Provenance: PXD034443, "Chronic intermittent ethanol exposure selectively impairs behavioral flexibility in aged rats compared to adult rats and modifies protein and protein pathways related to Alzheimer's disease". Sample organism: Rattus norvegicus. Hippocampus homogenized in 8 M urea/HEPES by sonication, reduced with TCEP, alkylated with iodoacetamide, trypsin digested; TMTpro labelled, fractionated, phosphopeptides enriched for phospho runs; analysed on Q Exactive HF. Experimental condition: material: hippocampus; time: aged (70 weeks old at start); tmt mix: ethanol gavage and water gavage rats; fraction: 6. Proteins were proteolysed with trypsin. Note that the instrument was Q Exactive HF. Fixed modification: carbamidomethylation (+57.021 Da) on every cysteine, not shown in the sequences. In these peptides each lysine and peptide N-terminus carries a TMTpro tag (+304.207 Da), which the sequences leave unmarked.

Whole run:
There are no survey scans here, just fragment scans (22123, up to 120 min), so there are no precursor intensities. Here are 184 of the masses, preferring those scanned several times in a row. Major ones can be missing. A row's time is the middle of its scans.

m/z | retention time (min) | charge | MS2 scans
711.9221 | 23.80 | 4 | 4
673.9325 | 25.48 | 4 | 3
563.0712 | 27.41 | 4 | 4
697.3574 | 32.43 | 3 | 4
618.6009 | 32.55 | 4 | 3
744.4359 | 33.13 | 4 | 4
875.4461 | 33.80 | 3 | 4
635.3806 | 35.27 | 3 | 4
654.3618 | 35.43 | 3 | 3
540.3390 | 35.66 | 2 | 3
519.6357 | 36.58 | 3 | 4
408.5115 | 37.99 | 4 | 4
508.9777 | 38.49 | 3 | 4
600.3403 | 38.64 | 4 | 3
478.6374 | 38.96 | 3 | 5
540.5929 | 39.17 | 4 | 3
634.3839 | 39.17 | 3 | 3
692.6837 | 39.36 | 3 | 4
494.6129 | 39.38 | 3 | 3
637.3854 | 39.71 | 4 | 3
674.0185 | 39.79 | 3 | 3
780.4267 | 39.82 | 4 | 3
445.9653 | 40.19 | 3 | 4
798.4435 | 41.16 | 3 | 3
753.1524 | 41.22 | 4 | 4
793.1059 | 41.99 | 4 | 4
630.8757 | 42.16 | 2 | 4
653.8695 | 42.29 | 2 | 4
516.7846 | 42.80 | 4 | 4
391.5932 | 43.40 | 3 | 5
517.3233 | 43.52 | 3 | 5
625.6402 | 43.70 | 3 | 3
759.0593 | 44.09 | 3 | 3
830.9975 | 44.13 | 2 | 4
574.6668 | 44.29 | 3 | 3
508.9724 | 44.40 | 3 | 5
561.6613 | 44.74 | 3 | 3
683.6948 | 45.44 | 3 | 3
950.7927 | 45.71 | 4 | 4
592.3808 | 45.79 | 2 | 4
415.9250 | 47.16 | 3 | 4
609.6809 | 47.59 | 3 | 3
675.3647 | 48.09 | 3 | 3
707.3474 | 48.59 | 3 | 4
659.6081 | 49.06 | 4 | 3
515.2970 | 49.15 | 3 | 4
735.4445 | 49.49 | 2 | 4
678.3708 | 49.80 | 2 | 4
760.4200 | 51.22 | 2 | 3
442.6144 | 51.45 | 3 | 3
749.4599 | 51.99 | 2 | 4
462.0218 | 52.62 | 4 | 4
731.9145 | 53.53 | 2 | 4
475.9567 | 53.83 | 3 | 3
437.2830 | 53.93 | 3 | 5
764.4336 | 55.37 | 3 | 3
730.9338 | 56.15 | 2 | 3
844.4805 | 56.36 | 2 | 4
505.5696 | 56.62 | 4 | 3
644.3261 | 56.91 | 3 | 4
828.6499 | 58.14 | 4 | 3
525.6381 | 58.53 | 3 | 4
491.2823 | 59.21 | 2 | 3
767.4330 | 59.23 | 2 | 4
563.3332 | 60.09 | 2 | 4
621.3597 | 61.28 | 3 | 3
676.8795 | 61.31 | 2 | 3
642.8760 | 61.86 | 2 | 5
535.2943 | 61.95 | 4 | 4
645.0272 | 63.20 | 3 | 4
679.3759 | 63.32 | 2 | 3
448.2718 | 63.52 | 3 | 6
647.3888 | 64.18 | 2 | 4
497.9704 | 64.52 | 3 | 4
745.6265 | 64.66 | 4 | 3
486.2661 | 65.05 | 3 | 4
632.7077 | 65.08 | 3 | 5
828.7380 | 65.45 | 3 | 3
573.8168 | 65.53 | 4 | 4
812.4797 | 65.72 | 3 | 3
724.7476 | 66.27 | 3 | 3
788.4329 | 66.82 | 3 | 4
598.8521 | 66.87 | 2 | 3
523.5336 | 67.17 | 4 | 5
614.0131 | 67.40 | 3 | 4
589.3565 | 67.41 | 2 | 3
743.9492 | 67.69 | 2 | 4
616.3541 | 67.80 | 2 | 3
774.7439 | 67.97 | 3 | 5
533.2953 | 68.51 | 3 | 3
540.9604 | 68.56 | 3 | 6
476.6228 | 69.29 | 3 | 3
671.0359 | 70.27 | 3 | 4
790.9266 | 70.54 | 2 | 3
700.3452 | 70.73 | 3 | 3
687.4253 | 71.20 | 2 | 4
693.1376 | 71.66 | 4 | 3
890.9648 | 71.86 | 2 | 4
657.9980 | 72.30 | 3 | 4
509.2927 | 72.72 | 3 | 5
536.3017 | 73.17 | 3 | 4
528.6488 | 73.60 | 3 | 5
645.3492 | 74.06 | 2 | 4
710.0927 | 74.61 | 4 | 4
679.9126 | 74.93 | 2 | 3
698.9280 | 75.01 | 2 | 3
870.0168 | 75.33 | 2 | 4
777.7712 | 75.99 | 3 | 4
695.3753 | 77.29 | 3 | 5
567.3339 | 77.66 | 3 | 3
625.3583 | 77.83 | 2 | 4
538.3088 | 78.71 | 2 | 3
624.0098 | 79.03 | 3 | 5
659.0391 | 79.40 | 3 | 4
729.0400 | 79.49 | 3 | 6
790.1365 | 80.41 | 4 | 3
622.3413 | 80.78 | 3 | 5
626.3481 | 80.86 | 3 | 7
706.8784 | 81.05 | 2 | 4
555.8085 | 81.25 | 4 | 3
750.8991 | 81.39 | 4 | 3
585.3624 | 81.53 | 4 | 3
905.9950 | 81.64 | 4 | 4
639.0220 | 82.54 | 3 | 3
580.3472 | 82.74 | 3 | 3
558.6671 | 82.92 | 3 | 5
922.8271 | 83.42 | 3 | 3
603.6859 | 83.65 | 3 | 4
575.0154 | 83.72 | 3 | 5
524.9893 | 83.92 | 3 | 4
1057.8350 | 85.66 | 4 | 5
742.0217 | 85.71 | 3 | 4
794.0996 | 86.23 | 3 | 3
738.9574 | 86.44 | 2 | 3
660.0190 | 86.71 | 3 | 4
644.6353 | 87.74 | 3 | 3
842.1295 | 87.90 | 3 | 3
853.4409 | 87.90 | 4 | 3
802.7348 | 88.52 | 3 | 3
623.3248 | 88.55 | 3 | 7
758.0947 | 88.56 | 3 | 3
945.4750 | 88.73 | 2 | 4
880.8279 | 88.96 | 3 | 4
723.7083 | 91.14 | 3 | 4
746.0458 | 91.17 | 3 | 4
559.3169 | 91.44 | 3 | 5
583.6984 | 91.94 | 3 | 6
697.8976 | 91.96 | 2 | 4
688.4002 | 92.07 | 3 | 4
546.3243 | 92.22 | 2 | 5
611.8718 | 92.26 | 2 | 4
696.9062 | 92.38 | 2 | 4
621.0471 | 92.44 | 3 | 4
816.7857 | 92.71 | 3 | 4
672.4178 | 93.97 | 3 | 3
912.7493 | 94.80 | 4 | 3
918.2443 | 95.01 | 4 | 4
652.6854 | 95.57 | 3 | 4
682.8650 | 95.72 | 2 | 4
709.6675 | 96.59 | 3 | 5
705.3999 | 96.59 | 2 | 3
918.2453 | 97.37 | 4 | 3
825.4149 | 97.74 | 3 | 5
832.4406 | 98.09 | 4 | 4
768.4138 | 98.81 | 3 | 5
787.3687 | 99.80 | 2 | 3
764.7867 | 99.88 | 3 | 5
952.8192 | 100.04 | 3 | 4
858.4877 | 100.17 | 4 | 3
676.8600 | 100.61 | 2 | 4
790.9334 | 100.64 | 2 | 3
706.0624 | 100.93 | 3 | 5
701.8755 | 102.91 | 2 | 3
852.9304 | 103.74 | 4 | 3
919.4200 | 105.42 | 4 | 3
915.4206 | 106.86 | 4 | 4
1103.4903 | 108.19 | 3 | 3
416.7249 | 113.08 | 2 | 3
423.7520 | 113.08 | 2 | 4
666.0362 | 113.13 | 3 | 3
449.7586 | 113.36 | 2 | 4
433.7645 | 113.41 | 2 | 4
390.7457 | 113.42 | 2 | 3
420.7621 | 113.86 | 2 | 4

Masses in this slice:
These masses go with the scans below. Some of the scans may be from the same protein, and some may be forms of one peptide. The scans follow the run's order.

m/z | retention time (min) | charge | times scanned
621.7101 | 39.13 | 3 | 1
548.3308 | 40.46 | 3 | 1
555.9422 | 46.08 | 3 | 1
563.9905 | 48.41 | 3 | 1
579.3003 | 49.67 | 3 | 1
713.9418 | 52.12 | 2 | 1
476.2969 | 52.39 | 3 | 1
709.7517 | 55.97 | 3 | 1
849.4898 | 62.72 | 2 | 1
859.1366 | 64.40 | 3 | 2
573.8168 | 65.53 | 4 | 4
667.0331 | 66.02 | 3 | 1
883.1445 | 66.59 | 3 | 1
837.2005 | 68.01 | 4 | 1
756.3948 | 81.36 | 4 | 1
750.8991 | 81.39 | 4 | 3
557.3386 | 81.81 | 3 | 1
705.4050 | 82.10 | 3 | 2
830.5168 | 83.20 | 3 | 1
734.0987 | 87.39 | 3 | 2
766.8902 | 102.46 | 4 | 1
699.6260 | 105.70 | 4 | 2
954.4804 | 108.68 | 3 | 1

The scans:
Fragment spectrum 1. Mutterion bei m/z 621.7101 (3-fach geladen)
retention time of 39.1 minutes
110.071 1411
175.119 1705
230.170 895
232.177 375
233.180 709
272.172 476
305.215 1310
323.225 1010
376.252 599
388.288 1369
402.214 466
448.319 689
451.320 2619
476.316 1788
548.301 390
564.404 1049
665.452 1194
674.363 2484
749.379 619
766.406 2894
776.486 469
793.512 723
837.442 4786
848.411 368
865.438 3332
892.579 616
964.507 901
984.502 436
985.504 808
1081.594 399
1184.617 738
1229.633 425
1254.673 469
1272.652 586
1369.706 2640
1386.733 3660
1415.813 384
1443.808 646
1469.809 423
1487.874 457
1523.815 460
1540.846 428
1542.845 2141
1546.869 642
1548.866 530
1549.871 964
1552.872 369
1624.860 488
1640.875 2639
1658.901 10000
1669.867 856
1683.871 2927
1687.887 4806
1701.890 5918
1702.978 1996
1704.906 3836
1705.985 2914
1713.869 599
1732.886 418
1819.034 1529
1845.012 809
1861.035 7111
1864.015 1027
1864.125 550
Matched peaks: tag ion 305.215; b1 376.252; y1 451.320; y7 1487.874
Putative IDs: {"AFQEEAKK": 0.80, "another sequence or form": 0.20}

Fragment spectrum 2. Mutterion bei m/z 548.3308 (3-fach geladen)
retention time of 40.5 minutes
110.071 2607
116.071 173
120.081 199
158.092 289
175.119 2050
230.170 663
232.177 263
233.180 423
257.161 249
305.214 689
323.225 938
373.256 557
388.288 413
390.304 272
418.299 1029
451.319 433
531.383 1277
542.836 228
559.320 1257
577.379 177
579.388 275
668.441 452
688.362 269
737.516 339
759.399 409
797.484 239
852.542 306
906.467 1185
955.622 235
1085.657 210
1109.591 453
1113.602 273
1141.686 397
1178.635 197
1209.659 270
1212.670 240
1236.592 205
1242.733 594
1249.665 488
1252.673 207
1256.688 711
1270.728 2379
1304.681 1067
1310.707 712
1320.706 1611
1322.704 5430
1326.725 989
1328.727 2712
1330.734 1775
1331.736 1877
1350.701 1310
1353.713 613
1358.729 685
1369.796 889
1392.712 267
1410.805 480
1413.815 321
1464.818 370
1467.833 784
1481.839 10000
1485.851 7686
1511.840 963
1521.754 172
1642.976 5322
Matched peaks: imm F 120.081; y1-NH3 158.092; y1 175.119; y2-NH3 257.161; tag ion 305.214; y3 373.256; b4++ 542.836; y5 559.320; y6 688.362; b1 737.516; y7 759.399; y8 906.467; b3 955.622; b5 1141.686; a6 1242.733; b6 1270.728; b7 1369.796; parent 1642.976
Putative IDs: {"KFAEGEVVR": 0.99}

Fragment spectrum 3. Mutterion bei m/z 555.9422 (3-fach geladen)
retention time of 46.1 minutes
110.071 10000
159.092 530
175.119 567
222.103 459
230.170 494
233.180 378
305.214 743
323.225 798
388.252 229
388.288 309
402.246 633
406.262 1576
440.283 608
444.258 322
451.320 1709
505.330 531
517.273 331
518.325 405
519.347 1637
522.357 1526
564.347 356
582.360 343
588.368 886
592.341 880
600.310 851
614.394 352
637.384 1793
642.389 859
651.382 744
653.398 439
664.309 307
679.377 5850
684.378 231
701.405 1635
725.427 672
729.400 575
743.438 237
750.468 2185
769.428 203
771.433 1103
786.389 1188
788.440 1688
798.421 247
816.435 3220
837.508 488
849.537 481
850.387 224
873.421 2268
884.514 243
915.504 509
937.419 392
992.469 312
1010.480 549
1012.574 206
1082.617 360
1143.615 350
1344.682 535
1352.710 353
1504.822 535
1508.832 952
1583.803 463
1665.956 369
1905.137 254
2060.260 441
Matched peaks: imm H 110.071; imm W 159.092; y1 175.119; tag ion 305.214; y3 402.246; b1 406.262; y4 517.273; a2 564.347; b2 592.341; y5-CH4SO 600.310; y5 664.309; a3 701.405; b3 729.400; y6-CH4SO 786.389; a4 788.440; b4-H2O 798.421; b4 816.435; y6 850.387; y7-CH4SO 873.421; y7 937.419; y8-CH4SO 1010.480
Putative IDs: {"TWHSWM[+15.9949]DNIR": 0.99}
Apparently also in the isolation window: VTHELQAMK/3 at m/z 555.66, with y1 451.320; b2 505.330; y2 582.360; b3 642.389; y3 653.398; b4 771.433; b5 884.514; b6 1012.574

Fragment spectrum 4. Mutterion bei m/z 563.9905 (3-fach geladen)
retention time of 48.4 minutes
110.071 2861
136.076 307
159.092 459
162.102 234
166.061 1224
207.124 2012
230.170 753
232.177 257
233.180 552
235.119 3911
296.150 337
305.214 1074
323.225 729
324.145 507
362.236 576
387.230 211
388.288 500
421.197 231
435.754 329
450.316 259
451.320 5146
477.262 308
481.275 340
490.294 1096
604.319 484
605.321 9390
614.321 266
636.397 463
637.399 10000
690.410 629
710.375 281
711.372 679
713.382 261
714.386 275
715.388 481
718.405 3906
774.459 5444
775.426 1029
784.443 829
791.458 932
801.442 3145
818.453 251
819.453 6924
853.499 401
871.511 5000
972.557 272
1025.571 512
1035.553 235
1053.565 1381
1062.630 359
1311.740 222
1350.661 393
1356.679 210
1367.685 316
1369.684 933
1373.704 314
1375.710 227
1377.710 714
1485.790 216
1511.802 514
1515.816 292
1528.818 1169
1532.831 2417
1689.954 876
Matched peaks: imm H 110.071; imm W 159.092; int PH-CO 207.124; int PH 235.119; int HW-CO 296.150; tag ion 305.214; int HW 324.145; b1 362.236; int PHW 421.197; y1 451.320; b2 490.294; b3 605.321; y2 637.399; a4 690.410; b4 718.405; y3 774.459; a5 791.458; b5-H2O 801.442; b5 819.453; y4-H2O 853.499; y4 871.511; y5 972.557; a7 1025.571; b7-H2O 1035.553; b7 1053.565; parent 1689.954
Putative IDs: {"GQDLTPHWK": 0.99}

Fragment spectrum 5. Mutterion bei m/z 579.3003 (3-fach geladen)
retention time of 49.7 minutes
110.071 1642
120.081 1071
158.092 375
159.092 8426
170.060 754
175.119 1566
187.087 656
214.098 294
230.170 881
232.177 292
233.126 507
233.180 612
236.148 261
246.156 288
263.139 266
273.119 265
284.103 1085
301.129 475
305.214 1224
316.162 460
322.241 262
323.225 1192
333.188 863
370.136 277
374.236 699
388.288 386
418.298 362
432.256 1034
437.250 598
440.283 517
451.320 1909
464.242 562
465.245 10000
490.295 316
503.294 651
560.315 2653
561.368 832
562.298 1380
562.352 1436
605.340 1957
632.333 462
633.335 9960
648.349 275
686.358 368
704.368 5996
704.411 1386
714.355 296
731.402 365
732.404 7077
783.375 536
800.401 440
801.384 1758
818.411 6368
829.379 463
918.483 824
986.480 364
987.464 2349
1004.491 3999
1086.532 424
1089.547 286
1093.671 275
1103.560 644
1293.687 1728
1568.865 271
Matched peaks: y1-NH3 158.092; imm W 159.092; y1 175.119; y2 246.156; int GSGA 273.119; int WN 301.129; tag ion 305.214; y3-NH3 316.162; y3 333.188; y4 432.256; a1 437.250; b1 465.245; y5 503.294; y6 560.315; b2 562.298; a3 605.340; b3 633.335; y8-H2O 686.358; y8 704.368; a4 704.411; b4 732.404; y9-H2O 800.401; y9-NH3 801.384; y9 818.411; b5 918.483; y10-H2O 986.480; y10-NH3 987.464; y10 1004.491; y11-NH3 1086.532; b7 1089.547; y11 1103.560
Putative IDs: {"CPAVWNGSGAVSAR": 0.99}

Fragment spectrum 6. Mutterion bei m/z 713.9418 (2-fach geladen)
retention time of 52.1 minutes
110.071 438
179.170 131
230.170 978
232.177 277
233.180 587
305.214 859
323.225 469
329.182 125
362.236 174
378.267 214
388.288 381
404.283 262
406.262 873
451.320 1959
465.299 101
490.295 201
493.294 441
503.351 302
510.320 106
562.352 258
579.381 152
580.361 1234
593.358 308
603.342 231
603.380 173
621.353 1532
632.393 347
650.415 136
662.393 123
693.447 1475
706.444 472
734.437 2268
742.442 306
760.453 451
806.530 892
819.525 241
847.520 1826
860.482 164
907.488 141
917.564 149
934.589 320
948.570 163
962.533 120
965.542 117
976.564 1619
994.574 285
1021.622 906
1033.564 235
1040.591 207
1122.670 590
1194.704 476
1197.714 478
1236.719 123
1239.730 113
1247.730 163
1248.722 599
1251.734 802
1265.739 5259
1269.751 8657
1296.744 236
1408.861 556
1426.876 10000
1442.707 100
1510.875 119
Matched peaks: tag ion 305.214; int SQL 329.182; a1 378.267; b1 406.262; y1 451.320; a2 465.299; b2 493.294; y2-H2O 562.352; y2 580.361; a3 593.358; b3-H2O 603.342; b3 621.353; y3 693.447; a4 706.444; b4 734.437; y4 806.530; a5 819.525; b5 847.520; y5-NH3 917.564; y5 934.589; a6 948.570; b6 976.564; y6 1021.622; parent 1426.876
Putative IDs: {"TSQLLEK": 0.99}
Apparently also in the isolation window: VVEQM[+15.9949]CVTQYQK/3 at m/z 713.05, with b2 503.351; y2 579.381; b3 632.393; y3 742.442; b4 760.453; b5 907.488

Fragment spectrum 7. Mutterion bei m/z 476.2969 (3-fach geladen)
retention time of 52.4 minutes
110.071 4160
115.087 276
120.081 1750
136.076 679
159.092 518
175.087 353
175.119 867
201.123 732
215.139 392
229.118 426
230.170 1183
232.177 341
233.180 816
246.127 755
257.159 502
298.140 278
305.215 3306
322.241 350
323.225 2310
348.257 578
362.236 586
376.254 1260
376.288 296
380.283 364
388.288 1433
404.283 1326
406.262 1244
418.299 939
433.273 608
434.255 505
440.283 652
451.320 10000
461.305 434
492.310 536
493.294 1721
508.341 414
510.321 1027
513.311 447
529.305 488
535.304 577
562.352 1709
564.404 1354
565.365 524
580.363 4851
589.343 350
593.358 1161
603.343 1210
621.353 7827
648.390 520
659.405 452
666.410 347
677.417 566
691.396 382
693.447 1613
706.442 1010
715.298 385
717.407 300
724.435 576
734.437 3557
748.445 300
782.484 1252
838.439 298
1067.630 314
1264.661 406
The same neutral mass as scan 6, in a different charge state and at about the same time. The peaks in common include scan 6's b1, b2, b3, b4, y1, y2 and y3.
Matched peaks: tag ion 305.215; b1 406.262; y1 451.320; b2 493.294; y2-H2O 562.352; y2 580.363; a3 593.358; b3-H2O 603.343; b3 621.353; y3 693.447; a4 706.442; b4-NH3 717.407; b4 734.437
Putative IDs: {"TSQLLEK": 0.98}

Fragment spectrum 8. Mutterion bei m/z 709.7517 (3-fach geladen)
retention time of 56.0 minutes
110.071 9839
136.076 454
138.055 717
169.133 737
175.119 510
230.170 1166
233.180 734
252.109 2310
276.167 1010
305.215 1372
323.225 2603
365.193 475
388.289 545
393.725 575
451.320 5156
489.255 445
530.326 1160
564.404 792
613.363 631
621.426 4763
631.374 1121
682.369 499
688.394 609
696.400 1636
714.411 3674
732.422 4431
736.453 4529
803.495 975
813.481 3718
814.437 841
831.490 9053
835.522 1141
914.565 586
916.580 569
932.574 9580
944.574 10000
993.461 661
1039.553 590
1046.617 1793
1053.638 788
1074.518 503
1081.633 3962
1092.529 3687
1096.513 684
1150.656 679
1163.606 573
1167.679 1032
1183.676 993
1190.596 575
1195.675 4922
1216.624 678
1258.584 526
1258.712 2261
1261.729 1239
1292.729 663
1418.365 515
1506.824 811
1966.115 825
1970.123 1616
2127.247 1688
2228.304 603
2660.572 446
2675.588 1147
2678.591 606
Matched peaks: imm H 110.071; int HN 252.109; tag ion 305.215; int IHN 365.193; y1 451.320; b2 530.326; y2 564.404; b3-H2O 613.363; y3 621.426; b3 631.374; b10++ 696.400; b4-H2O 714.411; b4 732.422; y4 736.453; a5 803.495; b5-H2O 813.481; b5 831.490; y5 835.522; y6-H2O 914.565; a6 916.580; y6 932.574; b6 944.574; y7 1046.617; a7 1053.638; b7 1081.633; a8 1167.679; y8 1183.676; b8 1195.675; b9 1292.729; b11 1506.824; parent 2127.247
Putative IDs: {"PQTTVIHNPVDGIK": 0.99}

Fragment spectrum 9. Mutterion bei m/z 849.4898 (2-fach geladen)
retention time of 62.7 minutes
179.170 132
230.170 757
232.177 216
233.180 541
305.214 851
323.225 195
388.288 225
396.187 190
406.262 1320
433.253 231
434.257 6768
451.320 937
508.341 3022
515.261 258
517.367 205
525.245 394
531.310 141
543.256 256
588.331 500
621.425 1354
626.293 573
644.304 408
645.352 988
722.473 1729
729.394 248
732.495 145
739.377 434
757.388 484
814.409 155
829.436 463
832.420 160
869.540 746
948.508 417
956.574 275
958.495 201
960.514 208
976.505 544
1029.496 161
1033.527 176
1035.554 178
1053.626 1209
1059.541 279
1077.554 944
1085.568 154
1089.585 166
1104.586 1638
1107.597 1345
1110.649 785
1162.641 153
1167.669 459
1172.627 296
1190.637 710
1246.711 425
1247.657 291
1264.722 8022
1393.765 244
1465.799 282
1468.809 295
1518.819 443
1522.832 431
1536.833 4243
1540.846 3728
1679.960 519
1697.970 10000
Matched peaks: tag ion 305.214; int PGGPS 396.187; a1 406.262; b1 434.257; y1 451.320; y2 508.341; b2 531.310; int PGGPSF 543.256; b3 588.331; y3 621.425; b4 645.352; y4 722.473; b6 829.436; y5 869.540; a7 948.508; y6 956.574; b7-H2O 958.495; b7 976.505; y7 1053.626; b8-H2O 1059.541; b8 1077.554; y8 1110.649; a9 1162.641; y9 1167.669; b9-H2O 1172.627; b9 1190.637; y10-H2O 1246.711; b10 1247.657; y10 1264.722; parent 1697.970
Putative IDs: {"EPGGPSFTIGK": 0.99}

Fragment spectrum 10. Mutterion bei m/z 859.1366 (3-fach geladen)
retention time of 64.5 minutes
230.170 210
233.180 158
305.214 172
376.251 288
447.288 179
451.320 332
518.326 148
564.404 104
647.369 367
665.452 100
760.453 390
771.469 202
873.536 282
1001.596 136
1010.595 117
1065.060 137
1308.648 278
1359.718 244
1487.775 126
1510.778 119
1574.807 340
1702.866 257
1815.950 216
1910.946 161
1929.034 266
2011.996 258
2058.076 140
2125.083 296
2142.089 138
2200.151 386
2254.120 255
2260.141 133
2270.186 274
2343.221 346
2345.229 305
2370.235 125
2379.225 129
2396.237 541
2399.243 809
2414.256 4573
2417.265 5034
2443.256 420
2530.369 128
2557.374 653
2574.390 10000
Matched peaks: -
Putative IDs: not identified

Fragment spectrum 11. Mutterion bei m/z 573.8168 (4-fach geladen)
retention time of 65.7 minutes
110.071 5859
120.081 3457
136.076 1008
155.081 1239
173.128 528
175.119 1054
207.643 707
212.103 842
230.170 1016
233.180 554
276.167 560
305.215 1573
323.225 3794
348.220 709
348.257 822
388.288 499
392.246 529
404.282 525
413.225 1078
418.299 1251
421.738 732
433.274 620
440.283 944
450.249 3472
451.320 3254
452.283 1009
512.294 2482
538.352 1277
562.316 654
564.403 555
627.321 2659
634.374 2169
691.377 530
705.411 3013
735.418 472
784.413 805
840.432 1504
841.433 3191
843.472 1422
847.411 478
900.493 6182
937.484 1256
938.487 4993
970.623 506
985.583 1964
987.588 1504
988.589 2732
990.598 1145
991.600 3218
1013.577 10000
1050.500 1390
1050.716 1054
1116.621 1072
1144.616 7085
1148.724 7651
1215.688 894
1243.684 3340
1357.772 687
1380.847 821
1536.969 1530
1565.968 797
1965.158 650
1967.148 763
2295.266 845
Matched peaks: imm H 110.071; y1 175.119; int PGG 212.103; y2 276.167; tag ion 305.215; y3 413.225; b5++ 421.738; b6++ 450.249; y4 512.294; y5 627.321; b3 634.374; b4 705.411; y8 840.432; y9 937.484
Putative IDs: {"TIDAHGLMVLPGGVDVHTR": 0.98}

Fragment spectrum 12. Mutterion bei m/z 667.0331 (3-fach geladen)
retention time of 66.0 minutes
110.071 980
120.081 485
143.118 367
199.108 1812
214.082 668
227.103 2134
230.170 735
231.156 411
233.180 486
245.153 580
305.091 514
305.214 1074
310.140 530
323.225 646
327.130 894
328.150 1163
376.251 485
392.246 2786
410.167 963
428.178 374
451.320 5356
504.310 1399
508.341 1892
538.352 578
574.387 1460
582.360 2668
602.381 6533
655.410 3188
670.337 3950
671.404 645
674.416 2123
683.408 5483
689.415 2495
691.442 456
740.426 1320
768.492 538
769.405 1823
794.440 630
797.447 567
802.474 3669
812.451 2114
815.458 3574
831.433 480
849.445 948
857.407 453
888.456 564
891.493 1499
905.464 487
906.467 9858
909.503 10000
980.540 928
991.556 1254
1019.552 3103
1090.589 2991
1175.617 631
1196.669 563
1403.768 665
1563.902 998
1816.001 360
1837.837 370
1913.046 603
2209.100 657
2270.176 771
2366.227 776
Matched peaks: int PE-CO 199.108; int PE 227.103; int SCG 305.091; tag ion 305.214; int PET-H2O 310.140; int PET 328.150; b1 392.246; y1 451.320; a3 574.387; y2 582.360; b3 602.381; b4-H2O 671.404; y3 683.408; b4 689.415; y4-H2O 794.440; y4 812.451; b5-H2O 831.433; b5 849.445; b6-H2O 888.456; y5-H2O 891.493; b6 906.467; y5 909.503; y6 980.540; a7 991.556; b7 1019.552; b8 1090.589
Putative IDs: {"SPISCGLAPETMK": 0.99}

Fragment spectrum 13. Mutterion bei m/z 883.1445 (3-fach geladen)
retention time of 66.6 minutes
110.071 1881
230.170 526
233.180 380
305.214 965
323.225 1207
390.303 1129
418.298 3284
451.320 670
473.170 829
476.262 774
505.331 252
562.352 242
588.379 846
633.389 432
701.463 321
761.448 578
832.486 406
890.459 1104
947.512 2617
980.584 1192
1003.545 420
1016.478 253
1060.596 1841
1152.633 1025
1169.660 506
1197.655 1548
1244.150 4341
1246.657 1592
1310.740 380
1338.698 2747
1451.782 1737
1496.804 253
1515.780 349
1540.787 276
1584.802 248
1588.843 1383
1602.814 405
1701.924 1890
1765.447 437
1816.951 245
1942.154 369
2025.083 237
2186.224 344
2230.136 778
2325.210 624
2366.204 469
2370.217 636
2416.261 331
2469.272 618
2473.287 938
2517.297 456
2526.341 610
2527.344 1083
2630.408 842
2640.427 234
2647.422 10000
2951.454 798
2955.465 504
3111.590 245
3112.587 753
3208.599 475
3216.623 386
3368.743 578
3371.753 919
Matched peaks: -
Putative IDs: no confident match

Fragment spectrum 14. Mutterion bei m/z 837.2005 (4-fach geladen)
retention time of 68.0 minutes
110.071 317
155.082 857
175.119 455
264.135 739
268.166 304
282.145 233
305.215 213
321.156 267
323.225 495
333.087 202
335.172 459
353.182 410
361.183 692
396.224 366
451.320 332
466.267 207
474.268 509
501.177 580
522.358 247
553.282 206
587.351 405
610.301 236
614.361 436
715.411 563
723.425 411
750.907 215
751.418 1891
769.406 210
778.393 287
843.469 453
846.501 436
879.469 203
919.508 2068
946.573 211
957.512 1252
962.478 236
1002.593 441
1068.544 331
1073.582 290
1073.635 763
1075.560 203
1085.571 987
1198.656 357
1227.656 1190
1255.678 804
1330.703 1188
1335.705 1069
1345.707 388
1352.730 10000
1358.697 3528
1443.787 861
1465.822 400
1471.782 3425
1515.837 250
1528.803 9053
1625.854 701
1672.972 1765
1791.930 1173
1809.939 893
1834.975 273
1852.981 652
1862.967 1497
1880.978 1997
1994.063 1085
Matched peaks: imm H 110.071; int PG 155.082; y1 175.119; int PPS-H2O 264.135; int LGP 268.166; int PPS 282.145; tag ion 305.215; int PPSA 353.182; y3 361.183; int PGLQ 396.224; int PPSAI 466.267; y4 474.268; int PGPGML 553.282; y5 587.351; b3 614.361; y6 715.411; a4 723.425; b4 751.418; y7 843.469; b6 919.508; y8 957.512; y9-NH3 1068.544; b8 1073.582; y9 1085.571; y10 1198.656; b10 1227.656; y11 1255.678; a11 1330.703; y12-NH3 1335.705; y12 1352.730; b11 1358.697; a12 1443.787; y13 1465.822; b12 1471.782; b13 1528.803; b14 1625.854; b16-H2O 1791.930; b16 1809.939; a17 1852.981; b17-H2O 1862.967; b17 1880.978; b18 1994.063
Putative IDs: {"ATHHPAPGPGMLGPPSAIPGLQNQQLLGER": 0.99}

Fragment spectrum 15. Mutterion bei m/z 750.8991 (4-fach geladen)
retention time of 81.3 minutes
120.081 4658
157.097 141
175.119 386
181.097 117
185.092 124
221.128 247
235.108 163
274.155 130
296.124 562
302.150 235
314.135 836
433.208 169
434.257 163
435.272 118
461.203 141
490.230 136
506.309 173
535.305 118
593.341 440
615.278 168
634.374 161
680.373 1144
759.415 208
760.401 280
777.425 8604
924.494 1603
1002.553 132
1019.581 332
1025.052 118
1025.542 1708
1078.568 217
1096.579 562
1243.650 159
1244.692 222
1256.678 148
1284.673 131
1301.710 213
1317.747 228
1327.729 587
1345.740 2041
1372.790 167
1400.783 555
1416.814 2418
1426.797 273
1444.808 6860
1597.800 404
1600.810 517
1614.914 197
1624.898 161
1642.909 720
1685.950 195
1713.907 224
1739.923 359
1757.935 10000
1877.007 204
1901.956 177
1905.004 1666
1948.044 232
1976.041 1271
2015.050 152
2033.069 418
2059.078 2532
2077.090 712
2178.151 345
Matched peaks: imm F 120.081; int PS-CO 157.097; y1 175.119; int PS 185.092; int PTD-H2O 296.124; int PTD 314.135; int TFPS 433.208; b1 434.257; y3 435.272; int PTDF 461.203; int PSSAF 490.230; y4 506.309; b2 535.305; y5 593.341; b3 634.374; y6 680.373; y7-H2O 759.415; y7-NH3 760.401; y7 777.425; y8 924.494; b6-NH3 1002.553; b6 1019.581; y9 1025.542; y10-H2O 1078.568; y10 1096.579; y11 1243.650; b9 1244.692; a10 1317.747; b10-H2O 1327.729; b10 1345.740; a11 1416.814; b11-H2O 1426.797; b11 1444.808; a13 1614.914; b13-H2O 1624.898; b13 1642.909; b14-H2O 1739.923; b14 1757.935; a15 1877.007; b15 1905.004; a16 1948.044; b16 1976.041; b17-H2O 2059.078; b17 2077.090
Putative IDs: {"ETVTQRPGATVPTDFATFPSSAFLR": 0.99}

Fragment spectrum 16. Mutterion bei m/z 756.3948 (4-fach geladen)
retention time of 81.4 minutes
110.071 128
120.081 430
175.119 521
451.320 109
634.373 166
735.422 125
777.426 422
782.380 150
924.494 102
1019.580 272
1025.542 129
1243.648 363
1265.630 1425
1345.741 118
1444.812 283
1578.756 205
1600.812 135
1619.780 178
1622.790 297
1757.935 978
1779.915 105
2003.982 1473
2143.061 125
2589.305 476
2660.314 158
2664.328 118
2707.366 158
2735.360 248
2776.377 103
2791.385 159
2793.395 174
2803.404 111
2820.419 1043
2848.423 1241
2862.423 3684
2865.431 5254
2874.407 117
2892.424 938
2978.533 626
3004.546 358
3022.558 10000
Relative to scan 15, the neutral mass is about 21.98 Da heavier. Recurring here: scan 15's b6, b10, b11, y1, y7, y8, y9 and y11. Shifted by that mass: that scan's b14 to 1779.915.
Matched peaks: imm F 120.081; y1 175.119; b3 634.373; b4 735.422; y7 777.426; y8 924.494; b6 1019.580; y9 1025.542; y11 1243.648; b10 1345.741; b11 1444.812; y14 1578.756; b14 1779.915; y19 2003.982; y20-NH3 2143.061; y24 2589.305; a23 2707.366; b23 2735.360; b24 2848.423; parent 3022.558
Putative IDs: {"ETVTQRPGATVPTDFATFPSSAFLR and a sodium ion in place of a proton (+21.982 Da), position not fixed by the fragments": 0.90}

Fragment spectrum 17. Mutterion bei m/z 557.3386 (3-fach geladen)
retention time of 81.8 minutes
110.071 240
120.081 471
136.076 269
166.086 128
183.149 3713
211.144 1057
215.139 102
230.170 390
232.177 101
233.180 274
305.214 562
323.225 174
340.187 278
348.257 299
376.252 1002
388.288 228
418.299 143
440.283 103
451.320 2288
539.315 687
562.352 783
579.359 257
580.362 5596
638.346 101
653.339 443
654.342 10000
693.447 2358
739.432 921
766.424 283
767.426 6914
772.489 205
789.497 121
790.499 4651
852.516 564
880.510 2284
Matched peaks: imm Y 136.076; int LP-CO 183.149; int LP 211.144; tag ion 305.214; int PIE 340.187; a1 348.257; b1 376.252; y1 451.320; b2 539.315; y2-H2O 562.352; y2 580.362; b3 654.342; y3 693.447; a4 739.432; b4 767.426; y4-H2O 772.489; y4 790.499; a5 852.516; b5 880.510
Putative IDs: {"AYDLLPIEK": 0.99}

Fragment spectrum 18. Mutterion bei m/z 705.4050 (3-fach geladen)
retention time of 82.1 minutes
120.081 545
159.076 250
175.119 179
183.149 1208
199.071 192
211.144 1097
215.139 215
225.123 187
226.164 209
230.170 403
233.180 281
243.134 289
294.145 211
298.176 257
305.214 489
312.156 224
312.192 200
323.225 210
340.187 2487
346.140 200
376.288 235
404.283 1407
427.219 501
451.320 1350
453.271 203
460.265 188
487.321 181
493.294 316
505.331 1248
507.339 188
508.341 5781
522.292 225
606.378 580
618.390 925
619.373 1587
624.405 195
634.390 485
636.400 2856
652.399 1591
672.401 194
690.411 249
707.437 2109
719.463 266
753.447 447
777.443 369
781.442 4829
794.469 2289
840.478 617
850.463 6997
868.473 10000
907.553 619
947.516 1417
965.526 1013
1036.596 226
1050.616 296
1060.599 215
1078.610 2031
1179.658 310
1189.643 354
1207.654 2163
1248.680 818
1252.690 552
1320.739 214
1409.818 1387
Matched peaks: imm F 120.081; int SA 159.076; int PL-CO 183.149; int PL 211.144; int LE-CO 215.139; int LE-H2O 225.123; y1++ 226.164; int LE 243.134; int SPL 298.176; tag ion 305.214; int PLE 340.187; a1 376.288; b1 404.283; int ESPL 427.219; y1 451.320; int PLEL 453.271; b2-H2O 487.321; b2 505.331; y2 508.341; y3-H2O 618.390; y3-NH3 619.373; a3 624.405; b3-H2O 634.390; y3 636.400; b3 652.399; y4-NH3 690.411; y4 707.437; a4 753.447; y5-NH3 777.443; b4 781.442; y5 794.469; a5 840.478; b5-H2O 850.463; b5 868.473; y6 907.553; b6-H2O 947.516; b6 965.526; y7 1036.596; a7 1050.616; b7-H2O 1060.599; b7 1078.610; a8 1179.658; b8-H2O 1189.643; b8 1207.654; b9 1320.739
Putative IDs: {"VTFESPLELSAQGK": 0.99}

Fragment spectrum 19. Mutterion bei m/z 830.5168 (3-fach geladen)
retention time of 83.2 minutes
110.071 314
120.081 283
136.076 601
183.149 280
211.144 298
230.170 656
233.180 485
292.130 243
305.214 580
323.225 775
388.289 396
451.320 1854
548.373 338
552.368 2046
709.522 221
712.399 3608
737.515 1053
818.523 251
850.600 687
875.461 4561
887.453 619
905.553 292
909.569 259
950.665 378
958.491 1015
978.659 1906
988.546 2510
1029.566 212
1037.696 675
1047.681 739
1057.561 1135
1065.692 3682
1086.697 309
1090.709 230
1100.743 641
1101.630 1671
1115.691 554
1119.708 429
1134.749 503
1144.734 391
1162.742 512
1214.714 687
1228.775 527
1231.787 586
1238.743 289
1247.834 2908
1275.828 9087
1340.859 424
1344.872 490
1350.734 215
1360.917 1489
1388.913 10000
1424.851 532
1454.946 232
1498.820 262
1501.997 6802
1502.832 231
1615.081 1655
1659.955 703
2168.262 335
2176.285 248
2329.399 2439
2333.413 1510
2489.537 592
Matched peaks: imm Y 136.076; int PI-CO 183.149; int PI 211.144; tag ion 305.214; y1 451.320; y2 552.368; a1 709.522; y3 712.399; b1 737.515; b2 850.600; y4 875.461; a3 950.665; b3 978.659; y5 988.546; a4 1037.696; b4-H2O 1047.681; b4 1065.692; y6 1101.630; a5 1134.749; b5-H2O 1144.734; b5 1162.742; y7 1214.714; a6 1247.834; b6 1275.828; a7 1360.917; b7 1388.913; y9 1424.851; b8 1501.997; b9 1615.081; parent 2489.537
Putative IDs: {"KLQSPIILLYCTK": 0.99}

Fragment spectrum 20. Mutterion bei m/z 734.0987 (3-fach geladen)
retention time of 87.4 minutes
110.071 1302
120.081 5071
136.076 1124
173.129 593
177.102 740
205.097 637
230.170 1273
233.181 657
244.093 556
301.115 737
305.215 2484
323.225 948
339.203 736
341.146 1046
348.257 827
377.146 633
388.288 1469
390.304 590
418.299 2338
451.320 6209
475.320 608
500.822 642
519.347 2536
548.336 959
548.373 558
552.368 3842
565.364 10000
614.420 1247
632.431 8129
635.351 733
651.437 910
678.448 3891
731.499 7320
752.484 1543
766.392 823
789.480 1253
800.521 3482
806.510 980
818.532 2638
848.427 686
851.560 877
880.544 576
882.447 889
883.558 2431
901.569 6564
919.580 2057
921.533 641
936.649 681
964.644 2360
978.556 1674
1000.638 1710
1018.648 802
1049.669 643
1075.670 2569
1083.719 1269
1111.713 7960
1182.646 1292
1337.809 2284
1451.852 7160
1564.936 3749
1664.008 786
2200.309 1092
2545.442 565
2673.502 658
Matched peaks: imm F 120.081; int GF-CO 177.102; int GF 205.097; int DQ 244.093; int GDQ 301.115; tag ion 305.215; int GFGD 377.146; a1 390.304; b1 418.299; y1 451.320; b2 519.347; y2-NH3 548.336; y2 565.364; b3-H2O 614.420; b3 632.431; y3 678.448; b4 731.499; y4-NH3 789.480; b5-H2O 800.521; y4 806.510; b5 818.532; b6-H2O 901.569; b6 919.580; y5 921.533; y6 978.556; b7-H2O 1000.638; b7 1018.648; b8 1075.670; y8 1182.646
Putative IDs: {"LTIVSTVGFGDQINK": 0.99}

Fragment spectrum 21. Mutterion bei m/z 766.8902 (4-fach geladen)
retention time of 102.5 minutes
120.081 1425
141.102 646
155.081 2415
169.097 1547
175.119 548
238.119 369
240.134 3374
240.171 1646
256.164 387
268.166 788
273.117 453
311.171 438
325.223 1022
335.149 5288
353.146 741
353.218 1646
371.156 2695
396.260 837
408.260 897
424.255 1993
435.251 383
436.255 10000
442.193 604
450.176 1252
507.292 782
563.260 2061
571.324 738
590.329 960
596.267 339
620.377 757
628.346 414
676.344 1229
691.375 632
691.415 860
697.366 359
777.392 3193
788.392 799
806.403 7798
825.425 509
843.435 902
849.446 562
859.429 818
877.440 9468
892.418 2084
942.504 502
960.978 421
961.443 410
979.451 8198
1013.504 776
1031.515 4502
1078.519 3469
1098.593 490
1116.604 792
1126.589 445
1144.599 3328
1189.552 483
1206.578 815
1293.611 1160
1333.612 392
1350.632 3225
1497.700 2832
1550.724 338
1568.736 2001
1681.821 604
Matched peaks: imm F 120.081; int AP-CO 141.102; int PG 155.081; int AP 169.097; y1 175.119; int PAA 240.134; int AAL 256.164; int PGI 268.166; int GSQ 273.117; y2 335.149; int IPAA 353.218; int PGTD 371.156; a1 408.260; int PAALA 424.255; b1 436.255; int PGTDA 442.193; y3 450.176; int PGIPAA 507.292; y4 563.260; int PAALAF 571.324; b3 590.329; y5 676.344; b4 691.375; y6 777.392; b5-H2O 788.392; b5 806.403; a6 849.446; b6-H2O 859.429; b6 877.440; y7 892.418; y18++ 960.978; y8-H2O 961.443; y8 979.451; b8-H2O 1013.504; b8 1031.515; y9 1078.519; a9 1116.604; b9-H2O 1126.589; b9 1144.599; y10-NH3 1189.552; y10 1206.578; y11 1293.611; y12-NH3 1333.612; y12 1350.632; y13 1497.700; y14-H2O 1550.724; y14 1568.736; y15 1681.821
Putative IDs: {"MPGTDAPGIPAALAFGSQVSDTLLDCR": 0.99}

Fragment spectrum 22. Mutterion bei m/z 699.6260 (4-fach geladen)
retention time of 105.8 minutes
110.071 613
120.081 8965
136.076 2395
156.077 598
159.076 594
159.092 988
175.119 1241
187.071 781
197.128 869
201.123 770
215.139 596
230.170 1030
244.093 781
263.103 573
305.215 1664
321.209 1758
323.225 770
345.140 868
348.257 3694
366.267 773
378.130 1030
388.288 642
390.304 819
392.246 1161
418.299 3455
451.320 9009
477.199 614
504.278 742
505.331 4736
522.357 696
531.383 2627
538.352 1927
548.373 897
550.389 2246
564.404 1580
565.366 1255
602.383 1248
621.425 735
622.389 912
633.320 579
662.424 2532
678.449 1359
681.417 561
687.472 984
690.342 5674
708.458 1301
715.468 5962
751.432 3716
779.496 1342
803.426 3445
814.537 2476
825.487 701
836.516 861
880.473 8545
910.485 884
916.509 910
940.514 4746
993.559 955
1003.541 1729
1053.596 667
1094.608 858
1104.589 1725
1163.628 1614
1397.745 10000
Matched peaks: imm F 120.081; tag ion 305.215; int FDD 378.130; b1 392.246; y1 451.320; int VFDD 477.199; b2 505.331; y2 550.389; b3 602.383; y3 621.425; y4 678.449; a4 687.472; b4 715.468; y5 779.496; b5 814.537; y6 836.516; y8-H2O 1094.608
Putative IDs: {"SLPIVFDDFVDMEFGTGAVK": 0.99}

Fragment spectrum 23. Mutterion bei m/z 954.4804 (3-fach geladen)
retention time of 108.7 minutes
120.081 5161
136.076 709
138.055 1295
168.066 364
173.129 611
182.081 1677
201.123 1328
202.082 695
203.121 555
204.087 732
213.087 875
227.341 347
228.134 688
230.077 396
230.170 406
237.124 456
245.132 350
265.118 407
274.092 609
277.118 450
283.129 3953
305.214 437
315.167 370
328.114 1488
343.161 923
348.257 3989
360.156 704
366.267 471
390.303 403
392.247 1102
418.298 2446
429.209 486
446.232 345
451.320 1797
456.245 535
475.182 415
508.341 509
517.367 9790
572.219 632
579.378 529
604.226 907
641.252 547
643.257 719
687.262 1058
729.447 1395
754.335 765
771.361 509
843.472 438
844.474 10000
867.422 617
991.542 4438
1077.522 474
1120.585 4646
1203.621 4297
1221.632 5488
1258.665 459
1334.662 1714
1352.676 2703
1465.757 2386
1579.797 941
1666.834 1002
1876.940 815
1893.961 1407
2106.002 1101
Matched peaks: imm F 120.081; imm Y 136.076; int VT-CO 173.129; y1 182.081; int VT 201.123; int NS 202.082; int PD 213.087; int LN 228.134; int ND 230.077; int ML 245.132; y2-H2O 265.118; int FE 277.118; y2 283.129; tag ion 305.214; int LNS 315.167; int PDD 328.114; int IND 343.161; a1 390.303; b1 418.298; int LNSN 429.209; int INDL 456.245; int PDDF 475.182; b2 517.367; int PDDFE 604.226; b4 729.447; b5 844.474; b6 991.542; b7 1120.585; b8-H2O 1203.621; b8 1221.632; b9-H2O 1334.662; b9 1352.676; b10 1465.757; b11 1579.797; b12 1666.834; b14-NH3 1876.940; b14 1893.961; b16-NH3 2106.002
Putative IDs: {"IVPDDFETMLNSNINDLLMVTY": 0.99}

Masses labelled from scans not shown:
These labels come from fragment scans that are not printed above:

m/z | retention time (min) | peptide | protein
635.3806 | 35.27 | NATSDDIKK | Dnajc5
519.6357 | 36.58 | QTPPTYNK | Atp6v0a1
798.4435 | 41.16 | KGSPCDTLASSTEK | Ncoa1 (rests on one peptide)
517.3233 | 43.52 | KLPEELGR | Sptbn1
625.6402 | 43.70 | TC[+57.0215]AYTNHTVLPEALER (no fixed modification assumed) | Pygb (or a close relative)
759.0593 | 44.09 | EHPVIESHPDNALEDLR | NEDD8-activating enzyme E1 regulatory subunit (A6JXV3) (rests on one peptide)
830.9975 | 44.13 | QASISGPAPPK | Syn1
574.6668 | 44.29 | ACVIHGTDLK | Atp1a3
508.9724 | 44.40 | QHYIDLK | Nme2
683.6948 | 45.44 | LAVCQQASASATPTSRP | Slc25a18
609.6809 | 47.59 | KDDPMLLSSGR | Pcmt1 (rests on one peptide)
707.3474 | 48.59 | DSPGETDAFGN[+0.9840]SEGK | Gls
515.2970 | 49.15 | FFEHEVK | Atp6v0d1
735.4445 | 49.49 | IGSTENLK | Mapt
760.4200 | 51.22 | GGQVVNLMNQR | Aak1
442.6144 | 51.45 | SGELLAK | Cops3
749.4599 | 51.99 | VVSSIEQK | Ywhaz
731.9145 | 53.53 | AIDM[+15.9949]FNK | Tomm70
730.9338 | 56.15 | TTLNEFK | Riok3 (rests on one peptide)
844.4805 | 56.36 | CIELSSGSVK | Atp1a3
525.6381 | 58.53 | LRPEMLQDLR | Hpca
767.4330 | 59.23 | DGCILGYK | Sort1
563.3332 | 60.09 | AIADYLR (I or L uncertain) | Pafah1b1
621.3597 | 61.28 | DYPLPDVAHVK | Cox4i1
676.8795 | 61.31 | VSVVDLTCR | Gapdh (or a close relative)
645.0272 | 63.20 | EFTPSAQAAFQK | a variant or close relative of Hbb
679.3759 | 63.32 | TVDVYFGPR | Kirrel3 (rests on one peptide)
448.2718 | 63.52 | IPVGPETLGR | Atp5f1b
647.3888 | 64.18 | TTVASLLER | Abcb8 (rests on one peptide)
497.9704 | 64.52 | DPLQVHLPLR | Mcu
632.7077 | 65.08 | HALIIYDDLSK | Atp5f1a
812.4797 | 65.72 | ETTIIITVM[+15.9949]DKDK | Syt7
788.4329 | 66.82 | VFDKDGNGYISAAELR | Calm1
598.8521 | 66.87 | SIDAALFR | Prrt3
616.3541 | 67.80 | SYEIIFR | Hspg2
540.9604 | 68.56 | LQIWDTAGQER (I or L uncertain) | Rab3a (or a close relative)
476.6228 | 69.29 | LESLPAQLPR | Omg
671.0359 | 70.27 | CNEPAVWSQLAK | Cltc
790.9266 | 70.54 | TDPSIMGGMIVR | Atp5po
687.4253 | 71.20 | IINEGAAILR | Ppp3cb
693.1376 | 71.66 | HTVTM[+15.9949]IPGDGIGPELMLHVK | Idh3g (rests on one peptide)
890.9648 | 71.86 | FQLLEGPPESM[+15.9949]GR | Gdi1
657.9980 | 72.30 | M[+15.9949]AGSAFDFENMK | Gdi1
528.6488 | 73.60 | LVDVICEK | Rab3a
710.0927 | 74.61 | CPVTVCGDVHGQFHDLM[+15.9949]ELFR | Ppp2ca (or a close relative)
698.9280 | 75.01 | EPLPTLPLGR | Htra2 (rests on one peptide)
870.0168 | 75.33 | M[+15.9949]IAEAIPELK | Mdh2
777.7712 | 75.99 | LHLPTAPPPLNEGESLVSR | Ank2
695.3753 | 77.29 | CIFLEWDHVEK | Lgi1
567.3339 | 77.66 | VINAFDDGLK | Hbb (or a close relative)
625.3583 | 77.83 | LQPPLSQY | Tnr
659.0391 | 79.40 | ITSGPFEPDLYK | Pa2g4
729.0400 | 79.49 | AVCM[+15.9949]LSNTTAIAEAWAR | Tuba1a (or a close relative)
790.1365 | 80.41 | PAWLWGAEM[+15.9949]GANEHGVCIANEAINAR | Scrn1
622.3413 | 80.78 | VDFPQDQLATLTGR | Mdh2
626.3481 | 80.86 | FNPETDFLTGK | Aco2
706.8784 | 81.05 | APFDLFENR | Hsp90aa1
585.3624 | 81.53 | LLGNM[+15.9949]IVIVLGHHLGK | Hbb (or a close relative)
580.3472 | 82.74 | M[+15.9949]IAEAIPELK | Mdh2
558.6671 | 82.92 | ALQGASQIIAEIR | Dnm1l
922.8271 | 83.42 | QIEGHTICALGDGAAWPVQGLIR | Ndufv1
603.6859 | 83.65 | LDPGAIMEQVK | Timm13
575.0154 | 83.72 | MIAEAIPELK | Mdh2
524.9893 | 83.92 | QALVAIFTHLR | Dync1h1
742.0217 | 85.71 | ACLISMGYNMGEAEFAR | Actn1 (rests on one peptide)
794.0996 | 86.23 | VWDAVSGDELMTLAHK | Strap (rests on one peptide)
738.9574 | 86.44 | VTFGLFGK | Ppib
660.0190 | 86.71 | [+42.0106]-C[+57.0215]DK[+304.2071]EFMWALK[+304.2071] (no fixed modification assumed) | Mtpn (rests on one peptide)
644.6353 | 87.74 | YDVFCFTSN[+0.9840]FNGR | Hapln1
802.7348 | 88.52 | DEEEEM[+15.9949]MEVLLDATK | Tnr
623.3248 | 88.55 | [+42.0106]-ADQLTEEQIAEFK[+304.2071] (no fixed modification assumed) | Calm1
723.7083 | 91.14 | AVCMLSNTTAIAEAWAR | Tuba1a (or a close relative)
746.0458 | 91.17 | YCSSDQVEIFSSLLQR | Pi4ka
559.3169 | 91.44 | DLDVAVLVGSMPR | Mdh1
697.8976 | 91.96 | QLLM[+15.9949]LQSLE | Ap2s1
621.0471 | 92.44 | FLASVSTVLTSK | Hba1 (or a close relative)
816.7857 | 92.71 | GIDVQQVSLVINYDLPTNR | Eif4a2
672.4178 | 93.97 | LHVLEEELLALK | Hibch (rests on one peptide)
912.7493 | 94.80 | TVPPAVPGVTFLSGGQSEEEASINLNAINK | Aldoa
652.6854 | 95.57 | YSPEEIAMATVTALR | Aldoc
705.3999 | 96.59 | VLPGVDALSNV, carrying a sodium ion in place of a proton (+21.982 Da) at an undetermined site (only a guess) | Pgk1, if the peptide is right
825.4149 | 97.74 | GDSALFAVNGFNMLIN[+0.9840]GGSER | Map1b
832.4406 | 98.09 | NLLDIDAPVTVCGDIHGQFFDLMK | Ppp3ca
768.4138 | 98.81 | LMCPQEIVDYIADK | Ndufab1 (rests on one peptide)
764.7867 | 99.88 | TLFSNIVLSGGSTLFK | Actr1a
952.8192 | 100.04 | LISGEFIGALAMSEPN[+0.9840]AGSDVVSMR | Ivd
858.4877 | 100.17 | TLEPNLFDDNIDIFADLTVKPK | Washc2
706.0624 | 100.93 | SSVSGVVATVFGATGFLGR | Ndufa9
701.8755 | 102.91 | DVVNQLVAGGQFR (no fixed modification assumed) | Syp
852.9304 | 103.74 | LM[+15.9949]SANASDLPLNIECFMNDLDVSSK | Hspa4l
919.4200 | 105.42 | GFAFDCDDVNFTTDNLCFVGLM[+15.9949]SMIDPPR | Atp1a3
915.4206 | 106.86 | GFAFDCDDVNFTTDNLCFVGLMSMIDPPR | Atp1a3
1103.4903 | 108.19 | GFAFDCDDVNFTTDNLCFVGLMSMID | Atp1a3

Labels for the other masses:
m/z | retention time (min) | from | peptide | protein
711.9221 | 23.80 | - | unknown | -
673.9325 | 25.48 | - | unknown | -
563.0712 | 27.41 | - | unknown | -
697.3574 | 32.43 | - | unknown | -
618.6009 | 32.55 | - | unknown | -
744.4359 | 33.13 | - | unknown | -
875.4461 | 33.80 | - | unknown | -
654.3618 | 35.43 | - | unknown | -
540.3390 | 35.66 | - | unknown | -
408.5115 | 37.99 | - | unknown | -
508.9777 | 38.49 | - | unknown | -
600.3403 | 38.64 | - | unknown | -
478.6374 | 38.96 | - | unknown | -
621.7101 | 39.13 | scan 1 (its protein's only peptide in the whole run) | AFQEEAKK (uncertain) | Specc1l, if the peptide is right (rests on one peptide)
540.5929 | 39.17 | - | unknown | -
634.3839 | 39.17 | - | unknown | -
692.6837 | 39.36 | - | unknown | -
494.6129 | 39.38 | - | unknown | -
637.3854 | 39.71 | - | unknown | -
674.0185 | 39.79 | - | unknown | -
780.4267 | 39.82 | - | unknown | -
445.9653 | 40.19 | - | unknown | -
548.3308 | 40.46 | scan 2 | KFAEGEVVR | Delta(14)-sterol reductase LBR (A0A0G2JU83)
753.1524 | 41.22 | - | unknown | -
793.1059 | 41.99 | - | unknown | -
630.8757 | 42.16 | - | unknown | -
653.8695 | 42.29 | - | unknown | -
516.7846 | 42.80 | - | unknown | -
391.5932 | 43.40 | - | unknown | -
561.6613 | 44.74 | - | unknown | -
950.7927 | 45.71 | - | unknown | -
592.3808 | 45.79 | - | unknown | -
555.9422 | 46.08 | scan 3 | TWHSWM[+15.9949]DNIR | Vars1
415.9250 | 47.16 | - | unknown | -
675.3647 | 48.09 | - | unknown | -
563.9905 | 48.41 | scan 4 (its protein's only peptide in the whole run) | GQDLTPHWK | Fam234b (rests on one peptide)
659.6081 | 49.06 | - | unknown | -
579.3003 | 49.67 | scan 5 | CPAVWNGSGAVSAR | Stxbp3
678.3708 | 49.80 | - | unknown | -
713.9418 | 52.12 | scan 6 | TSQLLEK | Dctn1
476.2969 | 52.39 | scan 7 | TSQLLEK | Dctn1
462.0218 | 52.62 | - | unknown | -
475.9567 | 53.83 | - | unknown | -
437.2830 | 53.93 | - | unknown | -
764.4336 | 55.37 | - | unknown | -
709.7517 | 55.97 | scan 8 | PQTTVIHNPVDGIK | Camk2b
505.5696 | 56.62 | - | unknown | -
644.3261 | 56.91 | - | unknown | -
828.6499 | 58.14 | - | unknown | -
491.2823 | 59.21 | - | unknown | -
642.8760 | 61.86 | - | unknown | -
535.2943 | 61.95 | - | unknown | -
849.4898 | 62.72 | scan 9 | EPGGPSFTIGK | Grin2b
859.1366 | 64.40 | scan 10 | unknown | -
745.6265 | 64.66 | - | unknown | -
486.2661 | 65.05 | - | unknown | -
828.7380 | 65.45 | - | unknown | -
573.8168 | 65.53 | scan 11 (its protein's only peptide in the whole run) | TIDAHGLMVLPGGVDVHTR | Dpysl4 (rests on one peptide)
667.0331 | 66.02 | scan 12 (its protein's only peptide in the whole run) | SPISCGLAPETMK | Ppdpf (rests on one peptide)
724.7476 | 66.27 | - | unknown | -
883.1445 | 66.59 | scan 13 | unknown | -
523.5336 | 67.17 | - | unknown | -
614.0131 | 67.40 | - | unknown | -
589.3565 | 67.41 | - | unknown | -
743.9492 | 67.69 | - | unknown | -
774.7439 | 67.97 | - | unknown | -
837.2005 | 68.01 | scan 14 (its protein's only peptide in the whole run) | ATHHPAPGPGMLGPPSAIPGLQNQQLLGER | Cacnb3 (rests on one peptide)
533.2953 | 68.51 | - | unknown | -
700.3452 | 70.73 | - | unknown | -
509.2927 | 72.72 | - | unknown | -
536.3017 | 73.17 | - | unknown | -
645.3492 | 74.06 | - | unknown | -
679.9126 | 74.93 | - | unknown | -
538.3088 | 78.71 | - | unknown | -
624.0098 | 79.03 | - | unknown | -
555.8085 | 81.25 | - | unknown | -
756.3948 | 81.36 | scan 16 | ETVTQRPGATVPTDFATFPSSAFLR with a sodium ion in place of a proton (+21.982 Da) (unlocalised) | Dctn1
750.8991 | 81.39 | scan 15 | ETVTQRPGATVPTDFATFPSSAFLR | Dctn1
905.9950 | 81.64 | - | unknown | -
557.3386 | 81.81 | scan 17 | AYDLLPIEK | Stxbp3
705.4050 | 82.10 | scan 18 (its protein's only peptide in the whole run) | VTFESPLELSAQGK | Nsmf (rests on one peptide)
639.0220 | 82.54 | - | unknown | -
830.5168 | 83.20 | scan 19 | KLQSPIILLYCTK | Grin2b
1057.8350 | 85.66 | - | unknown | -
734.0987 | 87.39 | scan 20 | LTIVSTVGFGDQINK | Septin6
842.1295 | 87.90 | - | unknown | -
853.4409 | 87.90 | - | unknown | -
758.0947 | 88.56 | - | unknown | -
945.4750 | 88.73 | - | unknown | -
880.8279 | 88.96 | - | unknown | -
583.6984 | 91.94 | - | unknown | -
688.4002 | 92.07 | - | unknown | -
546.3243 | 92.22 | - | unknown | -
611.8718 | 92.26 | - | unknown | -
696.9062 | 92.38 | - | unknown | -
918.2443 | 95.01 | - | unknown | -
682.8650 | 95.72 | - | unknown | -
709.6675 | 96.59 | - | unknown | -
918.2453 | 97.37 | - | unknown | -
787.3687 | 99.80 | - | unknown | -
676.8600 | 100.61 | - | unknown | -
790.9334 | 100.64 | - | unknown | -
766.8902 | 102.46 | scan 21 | MPGTDAPGIPAALAFGSQVSDTLLDCR | Dctn1
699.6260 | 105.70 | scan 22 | SLPIVFDDFVDMEFGTGAVK | Vars1
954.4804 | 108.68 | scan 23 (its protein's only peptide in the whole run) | IVPDDFETMLNSNINDLLMVTY | Eif3f (rests on one peptide)
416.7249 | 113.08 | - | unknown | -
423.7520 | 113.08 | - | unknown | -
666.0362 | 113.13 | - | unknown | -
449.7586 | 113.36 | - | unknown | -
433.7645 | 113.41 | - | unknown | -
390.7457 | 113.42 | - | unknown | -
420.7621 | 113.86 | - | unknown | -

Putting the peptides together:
- Scans 3 and 22: 2 peptides of Valine--tRNA ligase (Vars1, Q04462). These scans cover residues 572-591 and 708-717 of its 1264 residues.
- Scans 5 and 17: 2 peptides of Syntaxin binding protein 3 (Stxbp3, Q99PV2). These scans cover residues 258-266 and 501-514 of its 593 residues.
- Scans 6, 7, 15, 16 and 21: 3 peptides of Dynactin subunit 1 (Dctn1, P28023). These scans cover residues 804-830, 1154-1160 and 1211-1235 of its 1280 residues.
- Scans 9 and 19: 2 peptides of Glutamate receptor ionotropic, NMDA 2B (Grin2b, Q00960). These scans cover residues 222-234 and 594-604 of its 1482 residues.